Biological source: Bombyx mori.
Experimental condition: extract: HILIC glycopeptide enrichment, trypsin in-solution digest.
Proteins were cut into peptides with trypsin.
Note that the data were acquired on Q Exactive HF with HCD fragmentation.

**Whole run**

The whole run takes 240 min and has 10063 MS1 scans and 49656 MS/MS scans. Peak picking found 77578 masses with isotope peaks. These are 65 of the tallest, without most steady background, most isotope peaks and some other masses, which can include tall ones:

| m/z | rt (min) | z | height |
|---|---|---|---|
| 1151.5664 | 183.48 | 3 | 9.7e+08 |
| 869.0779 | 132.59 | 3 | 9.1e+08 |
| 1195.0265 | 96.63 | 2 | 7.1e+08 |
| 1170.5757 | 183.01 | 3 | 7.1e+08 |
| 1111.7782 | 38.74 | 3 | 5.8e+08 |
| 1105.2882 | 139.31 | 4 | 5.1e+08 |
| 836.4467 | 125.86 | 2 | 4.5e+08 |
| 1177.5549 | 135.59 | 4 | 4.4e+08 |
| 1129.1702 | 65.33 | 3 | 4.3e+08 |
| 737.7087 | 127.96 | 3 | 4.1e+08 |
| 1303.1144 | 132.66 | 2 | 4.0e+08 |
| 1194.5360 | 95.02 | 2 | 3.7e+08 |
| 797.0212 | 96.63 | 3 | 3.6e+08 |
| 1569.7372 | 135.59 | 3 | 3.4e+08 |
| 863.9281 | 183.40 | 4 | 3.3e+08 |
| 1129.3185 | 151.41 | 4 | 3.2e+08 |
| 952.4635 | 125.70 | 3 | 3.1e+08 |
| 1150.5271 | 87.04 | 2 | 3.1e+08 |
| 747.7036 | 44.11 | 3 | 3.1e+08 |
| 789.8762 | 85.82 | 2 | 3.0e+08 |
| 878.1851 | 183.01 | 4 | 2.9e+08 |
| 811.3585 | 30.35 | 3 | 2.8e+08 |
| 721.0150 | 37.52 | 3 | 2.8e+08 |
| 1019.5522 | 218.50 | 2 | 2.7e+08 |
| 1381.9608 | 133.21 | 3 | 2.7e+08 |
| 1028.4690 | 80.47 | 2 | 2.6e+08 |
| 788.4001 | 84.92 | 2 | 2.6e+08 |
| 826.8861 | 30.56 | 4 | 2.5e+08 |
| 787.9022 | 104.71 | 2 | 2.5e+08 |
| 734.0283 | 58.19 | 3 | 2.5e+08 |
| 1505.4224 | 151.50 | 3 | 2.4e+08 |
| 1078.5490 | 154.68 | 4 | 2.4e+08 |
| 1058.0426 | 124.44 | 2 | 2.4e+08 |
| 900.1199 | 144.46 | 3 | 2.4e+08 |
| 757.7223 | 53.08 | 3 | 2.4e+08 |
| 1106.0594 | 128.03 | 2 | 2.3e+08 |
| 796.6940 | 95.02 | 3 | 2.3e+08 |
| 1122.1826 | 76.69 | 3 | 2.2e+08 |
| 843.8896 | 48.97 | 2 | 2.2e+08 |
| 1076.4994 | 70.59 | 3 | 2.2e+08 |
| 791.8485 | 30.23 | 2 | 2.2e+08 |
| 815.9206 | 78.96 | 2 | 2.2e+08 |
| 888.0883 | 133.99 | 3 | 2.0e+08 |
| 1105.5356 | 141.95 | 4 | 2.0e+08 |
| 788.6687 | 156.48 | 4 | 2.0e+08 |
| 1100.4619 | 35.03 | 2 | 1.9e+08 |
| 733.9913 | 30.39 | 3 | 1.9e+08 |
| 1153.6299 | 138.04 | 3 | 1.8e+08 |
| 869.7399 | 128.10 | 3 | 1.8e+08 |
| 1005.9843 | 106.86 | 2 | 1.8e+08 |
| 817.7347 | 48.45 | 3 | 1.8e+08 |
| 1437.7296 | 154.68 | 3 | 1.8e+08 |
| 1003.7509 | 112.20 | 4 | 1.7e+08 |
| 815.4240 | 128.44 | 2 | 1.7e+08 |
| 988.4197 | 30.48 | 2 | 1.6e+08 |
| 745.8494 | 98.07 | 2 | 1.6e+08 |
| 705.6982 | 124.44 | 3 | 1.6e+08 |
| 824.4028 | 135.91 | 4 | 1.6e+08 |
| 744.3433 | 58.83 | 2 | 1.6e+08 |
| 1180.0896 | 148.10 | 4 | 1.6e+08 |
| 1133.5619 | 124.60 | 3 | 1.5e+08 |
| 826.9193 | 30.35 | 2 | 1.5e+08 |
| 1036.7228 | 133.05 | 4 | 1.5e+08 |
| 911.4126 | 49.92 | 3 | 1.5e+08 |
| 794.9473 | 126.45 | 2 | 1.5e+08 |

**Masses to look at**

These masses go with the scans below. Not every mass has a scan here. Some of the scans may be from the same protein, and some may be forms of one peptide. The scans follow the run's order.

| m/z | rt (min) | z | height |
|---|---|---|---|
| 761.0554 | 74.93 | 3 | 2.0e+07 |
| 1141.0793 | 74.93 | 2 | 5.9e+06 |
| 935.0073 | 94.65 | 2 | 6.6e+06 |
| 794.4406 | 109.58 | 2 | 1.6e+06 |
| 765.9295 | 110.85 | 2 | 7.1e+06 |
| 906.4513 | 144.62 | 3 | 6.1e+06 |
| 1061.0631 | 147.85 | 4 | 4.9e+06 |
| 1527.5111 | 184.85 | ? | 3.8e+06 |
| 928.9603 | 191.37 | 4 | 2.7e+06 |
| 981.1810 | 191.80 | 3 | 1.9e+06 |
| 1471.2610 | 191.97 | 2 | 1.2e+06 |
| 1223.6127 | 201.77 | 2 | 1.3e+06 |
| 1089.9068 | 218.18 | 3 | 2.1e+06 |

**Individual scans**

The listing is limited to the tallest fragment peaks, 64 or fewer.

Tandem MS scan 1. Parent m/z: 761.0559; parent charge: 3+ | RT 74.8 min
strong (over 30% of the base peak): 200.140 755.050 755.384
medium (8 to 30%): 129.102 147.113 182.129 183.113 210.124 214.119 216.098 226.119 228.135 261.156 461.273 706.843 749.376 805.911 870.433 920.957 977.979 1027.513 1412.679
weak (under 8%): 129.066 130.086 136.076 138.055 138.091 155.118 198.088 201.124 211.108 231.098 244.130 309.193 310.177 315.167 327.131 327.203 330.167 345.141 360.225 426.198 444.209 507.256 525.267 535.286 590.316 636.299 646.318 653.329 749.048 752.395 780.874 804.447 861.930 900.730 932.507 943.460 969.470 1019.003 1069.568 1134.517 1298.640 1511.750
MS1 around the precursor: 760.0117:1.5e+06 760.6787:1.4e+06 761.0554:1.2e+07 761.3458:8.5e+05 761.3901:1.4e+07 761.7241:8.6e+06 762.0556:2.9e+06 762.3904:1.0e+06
Fragment matches: 755.384 is parent-NH3+++, 755.050 is parent-H2O+++, 200.140 is a2, 183.113 is int(SL-H2O), 1027.513 is y18++, 228.135 is b2, 129.102 is y1-H2O, 261.156 is y2, 977.979 is y17++, 210.124 is b2-H2O, 214.119 is int(VN), 147.113 is y1, 461.273 is y4, 969.470 is y17-NH3++, 444.209 is int(ETVN), 590.316 is y5, 130.086 is y1-NH3, 804.447 is y7, 244.130 is y2-NH3, 327.203 is b3, 310.177 is b3-NH3, 231.098 is int(ET), 309.193 is b3-H2O, 360.225 is y3, 1019.003 is y18-NH3++, 211.108 is b2-NH3, 932.507 is y8, 315.167 is int(TVN), 201.124 is int(SL), 330.167 is int(ETV)
Best hit: NLVEDKSLTM[+15.9949]TTQTIETVNK [fairly high]
From: Titin-like protein (Bmtitin1, Q8T102)

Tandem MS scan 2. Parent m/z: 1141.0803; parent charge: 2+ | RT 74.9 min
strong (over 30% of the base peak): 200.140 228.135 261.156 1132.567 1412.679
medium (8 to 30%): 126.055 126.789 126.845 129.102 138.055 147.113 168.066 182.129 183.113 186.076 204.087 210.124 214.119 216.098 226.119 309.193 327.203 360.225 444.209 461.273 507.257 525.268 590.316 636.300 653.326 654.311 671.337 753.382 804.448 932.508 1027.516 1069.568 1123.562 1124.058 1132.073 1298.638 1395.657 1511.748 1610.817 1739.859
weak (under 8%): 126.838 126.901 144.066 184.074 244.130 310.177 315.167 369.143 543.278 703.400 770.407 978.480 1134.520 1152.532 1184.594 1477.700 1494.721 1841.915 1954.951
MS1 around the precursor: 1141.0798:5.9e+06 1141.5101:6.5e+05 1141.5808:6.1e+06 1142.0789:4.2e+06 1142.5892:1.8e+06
The same neutral mass as scan 1, in a different charge state and at about the same time. The peaks in common include that scan's y1, y2, y3, y4, y5, y7, y8 and y18++.
Fragment matches: 1132.567 is parent-NH3++, 200.140 is a2, 261.156 is y2, 228.135 is b2, 1132.073 is parent-H2O++, 461.273 is y4, 590.316 is y5, 129.102 is y1-H2O, 327.203 is b3, 804.448 is y7, 214.119 is int(VN), 360.225 is y3, 444.209 is int(ETVN), 309.193 is b3-H2O, 210.124 is b2-H2O, 147.113 is y1, 1027.516 is y18++, 932.508 is y8, 244.130 is y2-NH3, 1954.951 is y17, 703.400 is y6, 310.177 is b3-NH3, 315.167 is int(TVN)
Best hit: NLVEDKSLTM[+15.9949]TTQTIETVNK [high]
From: Titin-like protein (Bmtitin1, Q8T102)

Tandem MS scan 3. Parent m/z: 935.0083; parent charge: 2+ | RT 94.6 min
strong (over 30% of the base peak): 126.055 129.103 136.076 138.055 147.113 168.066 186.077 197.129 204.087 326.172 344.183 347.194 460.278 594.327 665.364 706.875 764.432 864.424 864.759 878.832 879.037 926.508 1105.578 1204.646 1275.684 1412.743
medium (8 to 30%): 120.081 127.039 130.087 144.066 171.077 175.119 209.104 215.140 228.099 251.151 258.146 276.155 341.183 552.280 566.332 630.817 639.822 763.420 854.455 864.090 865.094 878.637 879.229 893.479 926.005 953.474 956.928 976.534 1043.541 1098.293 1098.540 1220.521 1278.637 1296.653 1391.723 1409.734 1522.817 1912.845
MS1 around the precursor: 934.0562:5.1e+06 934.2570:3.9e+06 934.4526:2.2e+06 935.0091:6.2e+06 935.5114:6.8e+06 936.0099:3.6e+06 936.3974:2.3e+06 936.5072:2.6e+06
Fragment matches: 1275.684 is y12, 129.103 is y1-H2O, 1204.646 is y11, 1105.578 is y10, 665.364 is b6, 347.194 is y3, 326.172 is b3-H2O, 706.875 is y13++, 460.278 is y4, 147.113 is y1, 594.327 is b5, 1412.743 is y13, 764.432 is b7, 197.129 is b2-H2O, 344.183 is b3, 926.508 is parent-H2O++ 13C, 976.534 is y9, 130.087 is y1-NH3, 566.332 is a5, 258.146 is y2-H2O, 1278.637 is b12-H2O, 209.104 is int(HA), 276.155 is y2, 893.479 is b8, 215.140 is b2, 1409.734 is b13, 639.822 is b12-H2O++, 926.005 is parent-H2O++, 251.151 is int(IH), 1391.723 is b13-H2O, 1296.653 is b12, 763.420 is y14++, 1522.817 is b14
Best hit: ITEIHAVETNSTIIAEK [high]
From: Titin-like protein (Bmtitin1, Q8T102)

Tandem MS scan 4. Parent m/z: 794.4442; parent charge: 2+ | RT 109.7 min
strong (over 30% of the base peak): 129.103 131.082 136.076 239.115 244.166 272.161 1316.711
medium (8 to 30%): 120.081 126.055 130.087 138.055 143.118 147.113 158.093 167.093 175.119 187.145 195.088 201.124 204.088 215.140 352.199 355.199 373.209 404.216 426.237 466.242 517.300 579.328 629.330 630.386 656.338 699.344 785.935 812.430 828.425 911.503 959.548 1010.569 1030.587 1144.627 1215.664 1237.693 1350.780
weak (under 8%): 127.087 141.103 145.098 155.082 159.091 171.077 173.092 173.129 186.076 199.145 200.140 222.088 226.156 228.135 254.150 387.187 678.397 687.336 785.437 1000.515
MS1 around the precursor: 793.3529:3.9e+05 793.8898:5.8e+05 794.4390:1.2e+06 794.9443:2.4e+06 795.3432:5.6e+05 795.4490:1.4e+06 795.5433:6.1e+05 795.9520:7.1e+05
Fragment matches: 244.166 is a2, 1316.711 is y12, 129.103 is y1-H2O, 131.082 is a1, 272.161 is b2, 147.113 is y1, 517.300 is y4, 1144.627 is y10, 959.548 is y8, 1215.664 is y11, 373.209 is b3, 130.087 is y1-NH3, 785.935 is parent-H2O++ 13C, 630.386 is y5, 629.330 is b6, 404.216 is y3, 355.199 is b3-H2O, 1030.587 is y9, 187.145 is int(IT-CO), 426.237 is b4-H2O, 215.140 is int(IT), 785.437 is parent-H2O++, 254.150 is b2-H2O, 155.082 is int(TA-H2O), 387.187 is y3-NH3, 145.098 is int(TA-CO), 173.092 is int(TA)
Best hit: [+57.0215]-TITANASEIIIQEK [low]
From: Titin-like protein (Bmtitin1, Q8T102), if the peptide is right

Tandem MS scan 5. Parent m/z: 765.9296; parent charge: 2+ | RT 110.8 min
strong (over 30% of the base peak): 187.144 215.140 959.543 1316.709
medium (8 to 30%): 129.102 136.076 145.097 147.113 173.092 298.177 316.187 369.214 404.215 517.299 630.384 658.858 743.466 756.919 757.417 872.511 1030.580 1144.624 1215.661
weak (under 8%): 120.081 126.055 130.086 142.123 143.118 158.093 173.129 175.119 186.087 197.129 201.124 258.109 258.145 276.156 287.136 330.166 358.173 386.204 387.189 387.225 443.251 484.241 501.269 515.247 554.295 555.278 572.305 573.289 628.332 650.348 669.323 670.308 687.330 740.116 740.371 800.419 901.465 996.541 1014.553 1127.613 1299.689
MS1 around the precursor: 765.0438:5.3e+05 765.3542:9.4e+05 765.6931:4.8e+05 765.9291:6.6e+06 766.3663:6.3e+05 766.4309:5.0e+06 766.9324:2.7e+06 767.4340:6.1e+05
Fragment matches: 187.144 is a2, 1316.709 is y12, 215.140 is b2, 959.543 is y8, 1144.624 is y10, 517.299 is y4, 1030.580 is y9, 630.384 is y5, 1215.661 is y11, 404.215 is y3, 316.187 is b3, 658.858 is y12++, 129.102 is y1-H2O, 743.466 is y6, 872.511 is y7, 298.177 is b3-H2O, 757.417 is parent-NH3++, 145.097 is int(TA-CO), 147.113 is y1, 369.214 is b4-H2O, 756.919 is parent-H2O++, 173.092 is int(TA), 386.204 is y3-H2O, 387.189 is y3-NH3, 276.156 is y2, 287.136 is int(TAN), 572.305 is b6, 186.087 is int(AN), 258.145 is y2-H2O, 1299.689 is y12-NH3, 130.086 is y1-NH3, 554.295 is b6-H2O, 358.173 is int(TANA), 555.278 is b6-NH3, 330.166 is int(SEI), 650.348 is y12-NH3++, 484.241 is b5-NH3, 197.129 is b2-H2O, 443.251 is int(SEII), 158.093 is int(AN-CO), 501.269 is b5, 901.465 is b9, 258.109 is int(QE), 387.225 is b4, 1014.553 is b10, 996.541 is b10-H2O
Best hit: TITANASEIIIQEK [high]
From: Titin-like protein (Bmtitin1, Q8T102)

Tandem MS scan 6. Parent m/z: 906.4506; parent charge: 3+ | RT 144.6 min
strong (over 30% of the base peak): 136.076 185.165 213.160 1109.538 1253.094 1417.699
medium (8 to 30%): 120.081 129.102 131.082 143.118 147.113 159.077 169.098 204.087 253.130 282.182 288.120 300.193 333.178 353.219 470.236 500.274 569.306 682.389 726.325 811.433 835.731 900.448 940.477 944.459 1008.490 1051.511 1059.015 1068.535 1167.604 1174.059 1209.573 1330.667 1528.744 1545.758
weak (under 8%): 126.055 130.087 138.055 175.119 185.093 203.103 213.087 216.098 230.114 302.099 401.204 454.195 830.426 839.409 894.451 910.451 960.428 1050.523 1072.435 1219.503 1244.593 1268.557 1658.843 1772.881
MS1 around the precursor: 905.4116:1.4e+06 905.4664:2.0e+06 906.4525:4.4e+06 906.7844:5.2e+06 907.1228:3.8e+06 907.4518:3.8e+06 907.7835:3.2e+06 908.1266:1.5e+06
Fragment matches: 185.165 is a2, 1253.094 is y22++, 213.160 is b2, 136.076 is imm(Y), 1417.699 is y12, 1109.538 is y19++, 470.236 is y4, 1068.535 is y9, 1167.604 is y10, 1059.015 is y18++, 1174.059 is y20++, 569.306 is y5, 940.477 is y8, 333.178 is y3, 900.448 is parent-H2O+++, 159.077 is int(SA), 835.731 is y22+++, 129.102 is y1-H2O, 1330.667 is y11, 1008.490 is y17++, 300.193 is b3, 288.120 is int(SAE), 1545.758 is y13, 131.082 is int(SA-CO), 944.459 is y16++, 811.433 is y7, 1051.511 is y9-NH3, 147.113 is y1, 1209.573 is y21++, 682.389 is y6, 282.182 is b3-H2O, 353.219 is b4-H2O, 1528.744 is y13-NH3, 500.274 is b5, 1050.523 is y9-H2O, 130.087 is y1-NH3, 230.114 is int(TQ), 216.098 is int(QS), 185.093 is int(TT-H2O), 1658.843 is y14, 203.103 is int(TT), 830.426 is b8, 1772.881 is y15
Best hit: LVSAETTQDNLQSYVQEEIVHGEK [high]
From: Titin-like protein (Bmtitin1, Q8T102)

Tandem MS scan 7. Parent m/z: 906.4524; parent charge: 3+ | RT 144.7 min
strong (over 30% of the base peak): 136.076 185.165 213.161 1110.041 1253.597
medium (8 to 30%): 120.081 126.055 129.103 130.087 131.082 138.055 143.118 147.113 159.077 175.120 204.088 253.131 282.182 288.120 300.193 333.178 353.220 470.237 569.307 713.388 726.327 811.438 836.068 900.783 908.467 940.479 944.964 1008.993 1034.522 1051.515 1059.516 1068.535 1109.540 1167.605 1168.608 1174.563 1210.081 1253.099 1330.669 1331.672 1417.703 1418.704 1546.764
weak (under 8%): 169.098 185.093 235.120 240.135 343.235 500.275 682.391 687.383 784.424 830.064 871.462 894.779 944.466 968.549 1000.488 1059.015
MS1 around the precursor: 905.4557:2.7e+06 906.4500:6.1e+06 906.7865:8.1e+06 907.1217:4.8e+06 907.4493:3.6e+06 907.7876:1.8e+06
Same precursor as scan 6 and at about the same time. Shared peaks include that scan's y9, y10, y11, y12, y16++, y18++, y19++ and y22++.
Fragment matches: 185.165 is a2, 136.076 is imm(Y), 213.161 is b2, 470.237 is y4, 1418.704 is y12 13C, 900.783 is parent-NH3+++, 129.103 is y1-H2O, 1068.535 is y9, 159.077 is int(SA), 1417.703 is y12, 333.178 is y3, 1168.608 is y10 13C, 131.082 is int(SA-CO), 1167.605 is y10, 569.307 is y5, 944.964 is y16++ 13C, 300.193 is b3, 288.120 is int(SAE), 1051.515 is y9-NH3, 1253.099 is y22++, 940.479 is y8, 147.113 is y1, 1331.672 is y11 13C, 1109.540 is y19++, 130.087 is y1-NH3, 353.220 is b4-H2O, 282.182 is b3-H2O, 1330.669 is y11, 811.438 is y7, 500.275 is b5, 682.391 is y6, 1059.015 is y18++, 944.466 is y16++
Best hit: LVSAETTQDNLQSYVQEEIVHGEK [high]
From: Titin-like protein (Bmtitin1, Q8T102)

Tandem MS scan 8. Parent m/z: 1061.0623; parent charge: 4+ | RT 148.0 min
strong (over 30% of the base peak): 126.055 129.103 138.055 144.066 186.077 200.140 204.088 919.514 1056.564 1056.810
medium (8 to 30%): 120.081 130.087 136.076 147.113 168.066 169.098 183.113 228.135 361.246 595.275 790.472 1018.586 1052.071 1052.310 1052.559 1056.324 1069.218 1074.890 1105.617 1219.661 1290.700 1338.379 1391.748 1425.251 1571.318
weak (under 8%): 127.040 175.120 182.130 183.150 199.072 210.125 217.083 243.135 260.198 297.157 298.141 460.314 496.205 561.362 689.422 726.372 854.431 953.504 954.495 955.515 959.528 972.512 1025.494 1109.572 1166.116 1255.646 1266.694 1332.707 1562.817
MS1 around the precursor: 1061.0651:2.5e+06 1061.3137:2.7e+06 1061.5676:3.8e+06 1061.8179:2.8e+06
Fragment matches: 1056.810 is parent-NH3++++ 13C, 1056.564 is parent-NH3++++, 200.140 is a2, 919.514 is y8, 129.103 is y1-H2O, 361.246 is y3, 790.472 is y7, 1219.661 is y11, 228.135 is b2, 147.113 is y1, 1018.586 is y9, 1391.748 is y13, 1105.617 is y10, 1571.318 is y29++, 1338.379 is y37+++, 1074.890 is b30+++, 1425.251 is b26++, 1290.700 is y12, 130.087 is y1-NH3, 561.362 is y5, 854.431 is b8-H2O, 199.072 is int(SE-H2O), 953.504 is b9-H2O, 217.083 is int(SE), 260.198 is y2, 243.135 is int(LE), 726.372 is b7-NH3, 689.422 is y6, 1166.116 is y22++, 298.141 is b3-NH3, 1562.817 is y29-NH3++, 460.314 is y4, 210.125 is b2-H2O, 297.157 is b3-H2O, 955.515 is b17++, 1109.572 is y21++
Best hit: QVSESVLEVKPLEQTEIITSEHTGTITANSVETQTVTLK selected as M+1 [fairly high]
From: Titin-like protein (Bmtitin1, Q8T102)

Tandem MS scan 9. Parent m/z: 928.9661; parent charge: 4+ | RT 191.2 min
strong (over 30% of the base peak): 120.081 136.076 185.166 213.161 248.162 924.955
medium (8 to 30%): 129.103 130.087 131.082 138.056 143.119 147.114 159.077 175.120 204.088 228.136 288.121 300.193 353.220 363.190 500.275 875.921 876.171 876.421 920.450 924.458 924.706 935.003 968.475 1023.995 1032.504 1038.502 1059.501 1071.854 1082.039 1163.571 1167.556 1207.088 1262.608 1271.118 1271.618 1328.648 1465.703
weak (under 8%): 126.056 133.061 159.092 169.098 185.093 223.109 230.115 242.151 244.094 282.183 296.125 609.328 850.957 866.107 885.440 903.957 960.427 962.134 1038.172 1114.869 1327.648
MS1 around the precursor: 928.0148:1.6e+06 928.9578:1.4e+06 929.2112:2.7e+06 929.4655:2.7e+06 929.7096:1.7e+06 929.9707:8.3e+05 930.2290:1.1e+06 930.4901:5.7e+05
Relative to scan 7, the neutral mass is about 995.50 Da heavier. Recurring here: scan 7's b2, b3, b5 and y1.
Fragment matches: 185.166 is a2, 136.076 is imm(Y), 213.161 is b2, 120.081 is imm(F), 924.955 is parent-NH3++++ 13C, 248.162 is y2, 1207.088 is y20++, 1167.556 is y30+++, 129.103 is y1-H2O, 924.706 is parent-NH3++++, 876.171 is y30++++ 13C, 876.421 is y30++++ 13C2, 1032.504 is y17++, 1082.039 is y18++, 1271.618 is y10, 1328.648 is y11, 159.077 is int(SA), 1038.502 is y26+++ 13C, 147.114 is y1, 1163.571 is y19++, 131.082 is int(SA-CO), 1262.608 is y21-NH3++, 300.193 is b3, 968.475 is y16++, 1023.995 is y17-NH3++, 363.190 is y3, 1271.118 is y21++, 500.275 is b5, 1071.854 is y27+++, 288.121 is int(SAE), 924.458 is parent-H2O++++, 228.136 is int(NL), 875.921 is y30++++, 1465.703 is y12, 130.087 is y1-NH3, 353.220 is b4-H2O, 1059.501 is b10, 903.957 is y15++, 609.328 is y5, 885.440 is y7, 1114.869 is y28+++, 1038.172 is y26+++, 244.094 is int(QD), 242.151 is int(LQ), 282.183 is b3-H2O, 230.115 is int(TQ)
Best hit: LVSAETTQDNLQSYVQEEIVHGEKEFEFVDTK [high]
From: Titin-like protein (Bmtitin1, Q8T102)

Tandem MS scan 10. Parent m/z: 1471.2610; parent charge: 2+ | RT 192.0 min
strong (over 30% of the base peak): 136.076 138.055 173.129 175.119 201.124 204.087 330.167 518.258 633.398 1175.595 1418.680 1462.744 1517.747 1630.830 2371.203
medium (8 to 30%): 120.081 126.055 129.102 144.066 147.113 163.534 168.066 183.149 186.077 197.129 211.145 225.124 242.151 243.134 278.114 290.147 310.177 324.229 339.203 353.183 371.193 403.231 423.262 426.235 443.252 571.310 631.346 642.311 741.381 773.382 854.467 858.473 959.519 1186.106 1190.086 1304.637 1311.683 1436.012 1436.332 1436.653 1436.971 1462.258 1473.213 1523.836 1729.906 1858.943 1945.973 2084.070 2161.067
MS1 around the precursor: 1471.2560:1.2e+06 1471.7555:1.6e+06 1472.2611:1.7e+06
Fragment matches: 1418.680 is y12, 330.167 is b3, 1630.830 is y14, 518.258 is y4, 1517.747 is y13, 201.124 is b2, 175.119 is y1, 173.129 is a2, 2371.203 is y21, 1175.595 is y10, 1462.744 is parent-NH3++, 403.231 is y3, 183.149 is int(PL-CO), 1945.973 is y17, 211.145 is int(PL), 1186.106 is y21++, 443.252 is b4, 1729.906 is y15, 290.147 is y2, 1304.637 is y11, 858.473 is y7, 959.519 is y8, 571.310 is b5, 1523.836 is b14, 631.346 is y5, 1462.258 is parent-H2O++, 2161.067 is y19, 1311.683 is b12, 371.193 is int(ELQ), 426.235 is int(QPLS), 642.311 is int(PLSQSE), 225.124 is int(IE-H2O), 1858.943 is y16, 339.203 is int(LQP), 243.134 is int(IE), 353.183 is int(ELQ-H2O), 242.151 is int(LQ)
Best hit: SIELQPLSQSEVLVNESETNLIDIDR [high]
From: Titin-like protein (Bmtitin1, Q8T102)

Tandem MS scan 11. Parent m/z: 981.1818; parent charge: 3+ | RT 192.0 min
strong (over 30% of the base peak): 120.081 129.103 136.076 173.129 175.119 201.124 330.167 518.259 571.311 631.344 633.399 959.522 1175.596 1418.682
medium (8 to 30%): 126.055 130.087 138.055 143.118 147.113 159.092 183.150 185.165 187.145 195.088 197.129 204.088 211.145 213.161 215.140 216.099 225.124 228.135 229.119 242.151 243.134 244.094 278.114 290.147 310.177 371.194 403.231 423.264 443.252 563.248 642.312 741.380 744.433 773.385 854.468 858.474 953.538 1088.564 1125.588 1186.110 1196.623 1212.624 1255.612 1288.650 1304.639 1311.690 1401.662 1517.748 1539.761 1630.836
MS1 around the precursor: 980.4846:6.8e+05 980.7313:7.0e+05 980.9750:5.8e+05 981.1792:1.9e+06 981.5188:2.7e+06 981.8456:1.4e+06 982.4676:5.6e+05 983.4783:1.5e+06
Same neutral mass as scan 10, in a different charge state and at about the same time. The peaks in common include scan 10's y7, y8, y10, y11, y12, y13, y14 and y21++.
Fragment matches: 330.167 is b3, 1418.682 is y12, 173.129 is a2, 518.259 is y4, 1175.596 is y10, 201.124 is b2, 175.119 is y1, 959.522 is y8, 571.311 is b5, 631.344 is y5, 443.252 is b4, 1186.110 is y21++, 858.474 is y7, 403.231 is y3, 1088.564 is y9, 1304.639 is y11, 290.147 is y2, 183.150 is int(PL-CO), 1517.748 is y13, 211.145 is int(PL), 215.140 is int(IE-CO), 244.094 is int(NE), 216.099 is int(SQ), 213.161 is int(VL), 1311.690 is b12, 1630.836 is y14, 185.165 is int(VL-CO), 228.135 is int(NL), 229.119 is int(EV), 642.312 is int(PLSQSE), 744.433 is y6, 1401.662 is y12-NH3, 1212.624 is b11, 371.194 is int(ELQ), 243.134 is int(IE), 242.151 is int(LQ), 225.124 is int(IE-H2O)
Best hit: SIELQPLSQSEVLVNESETNLIDIDR [high]
From: Titin-like protein (Bmtitin1, Q8T102)

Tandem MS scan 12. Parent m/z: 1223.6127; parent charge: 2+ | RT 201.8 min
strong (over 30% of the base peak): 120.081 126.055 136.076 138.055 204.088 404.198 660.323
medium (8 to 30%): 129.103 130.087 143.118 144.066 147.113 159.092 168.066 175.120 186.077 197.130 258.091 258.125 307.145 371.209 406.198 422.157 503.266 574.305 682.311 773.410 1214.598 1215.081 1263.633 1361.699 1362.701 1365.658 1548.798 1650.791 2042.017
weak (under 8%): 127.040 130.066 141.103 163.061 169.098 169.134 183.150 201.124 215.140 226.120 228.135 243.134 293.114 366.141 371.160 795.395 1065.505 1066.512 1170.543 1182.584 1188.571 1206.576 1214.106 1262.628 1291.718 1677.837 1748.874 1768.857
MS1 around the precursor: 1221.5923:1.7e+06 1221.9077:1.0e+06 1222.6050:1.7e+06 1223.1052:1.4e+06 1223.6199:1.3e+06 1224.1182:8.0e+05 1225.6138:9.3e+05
Fragment matches: 660.323 is y6, 136.076 is imm(Y), 120.081 is imm(F), 129.103 is y1-H2O, 147.113 is y1, 1650.791 is y15, 422.157 is b3, 773.410 is y7, 406.198 is int(YEL), 682.311 is b5, 1365.658 is y12, 130.087 is y1-NH3, 293.114 is b2, 795.395 is b6
Best hit: EYELFIGEVENTFTIPTADEK selected as M+1 [fairly high]
From: Titin-like protein (Bmtitin1, Q8T102)

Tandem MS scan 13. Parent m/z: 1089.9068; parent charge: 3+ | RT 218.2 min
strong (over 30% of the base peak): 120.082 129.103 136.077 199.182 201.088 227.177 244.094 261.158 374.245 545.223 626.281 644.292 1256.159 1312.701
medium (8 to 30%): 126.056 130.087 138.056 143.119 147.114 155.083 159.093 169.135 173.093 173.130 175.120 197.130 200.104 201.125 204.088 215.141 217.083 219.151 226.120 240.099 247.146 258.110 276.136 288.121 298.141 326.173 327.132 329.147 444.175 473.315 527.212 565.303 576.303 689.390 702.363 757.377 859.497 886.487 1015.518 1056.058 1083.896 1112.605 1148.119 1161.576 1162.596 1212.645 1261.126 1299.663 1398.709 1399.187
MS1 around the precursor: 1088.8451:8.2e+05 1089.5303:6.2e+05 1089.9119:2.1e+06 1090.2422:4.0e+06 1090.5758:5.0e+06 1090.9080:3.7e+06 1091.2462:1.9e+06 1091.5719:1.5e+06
Fragment matches: 129.103 is y1-H2O, 374.245 is y3, 644.292 is b6, 227.177 is int(IL), 1312.701 is y24++, 626.281 is b6-H2O, 1256.159 is y23++, 199.182 is int(IL-CO), 261.158 is y2, 244.094 is int(QD), 201.088 is b2, 545.223 is b5, 757.377 is b7, 173.093 is a2, 1056.058 is y19++, 1299.663 is y12, 147.114 is y1, 1162.596 is y11, 329.147 is b3, 576.303 is y5, 444.175 is b4, 1148.119 is y21++, 201.125 is int(TV), 689.390 is y6, 527.212 is b5-H2O, 1112.605 is y20++, 288.121 is int(SEA), 258.110 is int(EQ), 197.130 is int(LT-H2O), 1212.645 is y22++, 130.087 is y1-NH3, 1083.896 is parent-H2O+++, 217.083 is int(DT), 173.130 is int(TV-CO), 859.497 is y8, 240.099 is int(EQ-H2O), 215.141 is int(LT)
Best hit: AEQDTVISEALTQQEILVHSSEGILSDINK [high]
From: Titin-like protein (Bmtitin1, Q8T102)

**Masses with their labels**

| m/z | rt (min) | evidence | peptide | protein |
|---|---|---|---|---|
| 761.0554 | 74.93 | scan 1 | NLVEDKSLTM[+15.9949]TTQTIETVNK | Bmtitin1 |
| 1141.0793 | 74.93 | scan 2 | NLVEDKSLTM[+15.9949]TTQTIETVNK | Bmtitin1 |
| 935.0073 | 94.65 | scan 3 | ITEIHAVETNSTIIAEK | Bmtitin1 |
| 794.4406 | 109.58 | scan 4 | [+57.0215]-TITANASEIIIQEK (uncertain) | Bmtitin1, if the peptide is right |
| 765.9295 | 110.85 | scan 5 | TITANASEIIIQEK | Bmtitin1 |
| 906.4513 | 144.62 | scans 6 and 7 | LVSAETTQDNLQSYVQEEIVHGEK | Bmtitin1 |
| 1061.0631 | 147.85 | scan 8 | QVSESVLEVKPLEQTEIITSEHTGTITANSVETQTVTLK selected as M+1 | Bmtitin1 |
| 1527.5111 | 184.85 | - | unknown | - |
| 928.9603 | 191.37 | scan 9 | LVSAETTQDNLQSYVQEEIVHGEKEFEFVDTK | Bmtitin1 |
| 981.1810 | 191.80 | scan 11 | SIELQPLSQSEVLVNESETNLIDIDR | Bmtitin1 |
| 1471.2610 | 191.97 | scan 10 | SIELQPLSQSEVLVNESETNLIDIDR | Bmtitin1 |
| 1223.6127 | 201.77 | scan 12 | EYELFIGEVENTFTIPTADEK selected as M+1 | Bmtitin1 |
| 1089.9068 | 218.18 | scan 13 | AEQDTVISEALTQQEILVHSSEGILSDINK | Bmtitin1 |

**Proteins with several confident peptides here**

- Scans 1, 2, 3, 5, 6, 7, 8, 9, 10, 11, 12 and 13: 9 peptides of Titin-like protein (Bmtitin1, Q8T102). These scans cover residues 2437-2466, 2616-2632, 2678-2723, 2796-2816, 2882-2901 and 3051-3115 of its 3239 residues. Scan 4 may belong here too.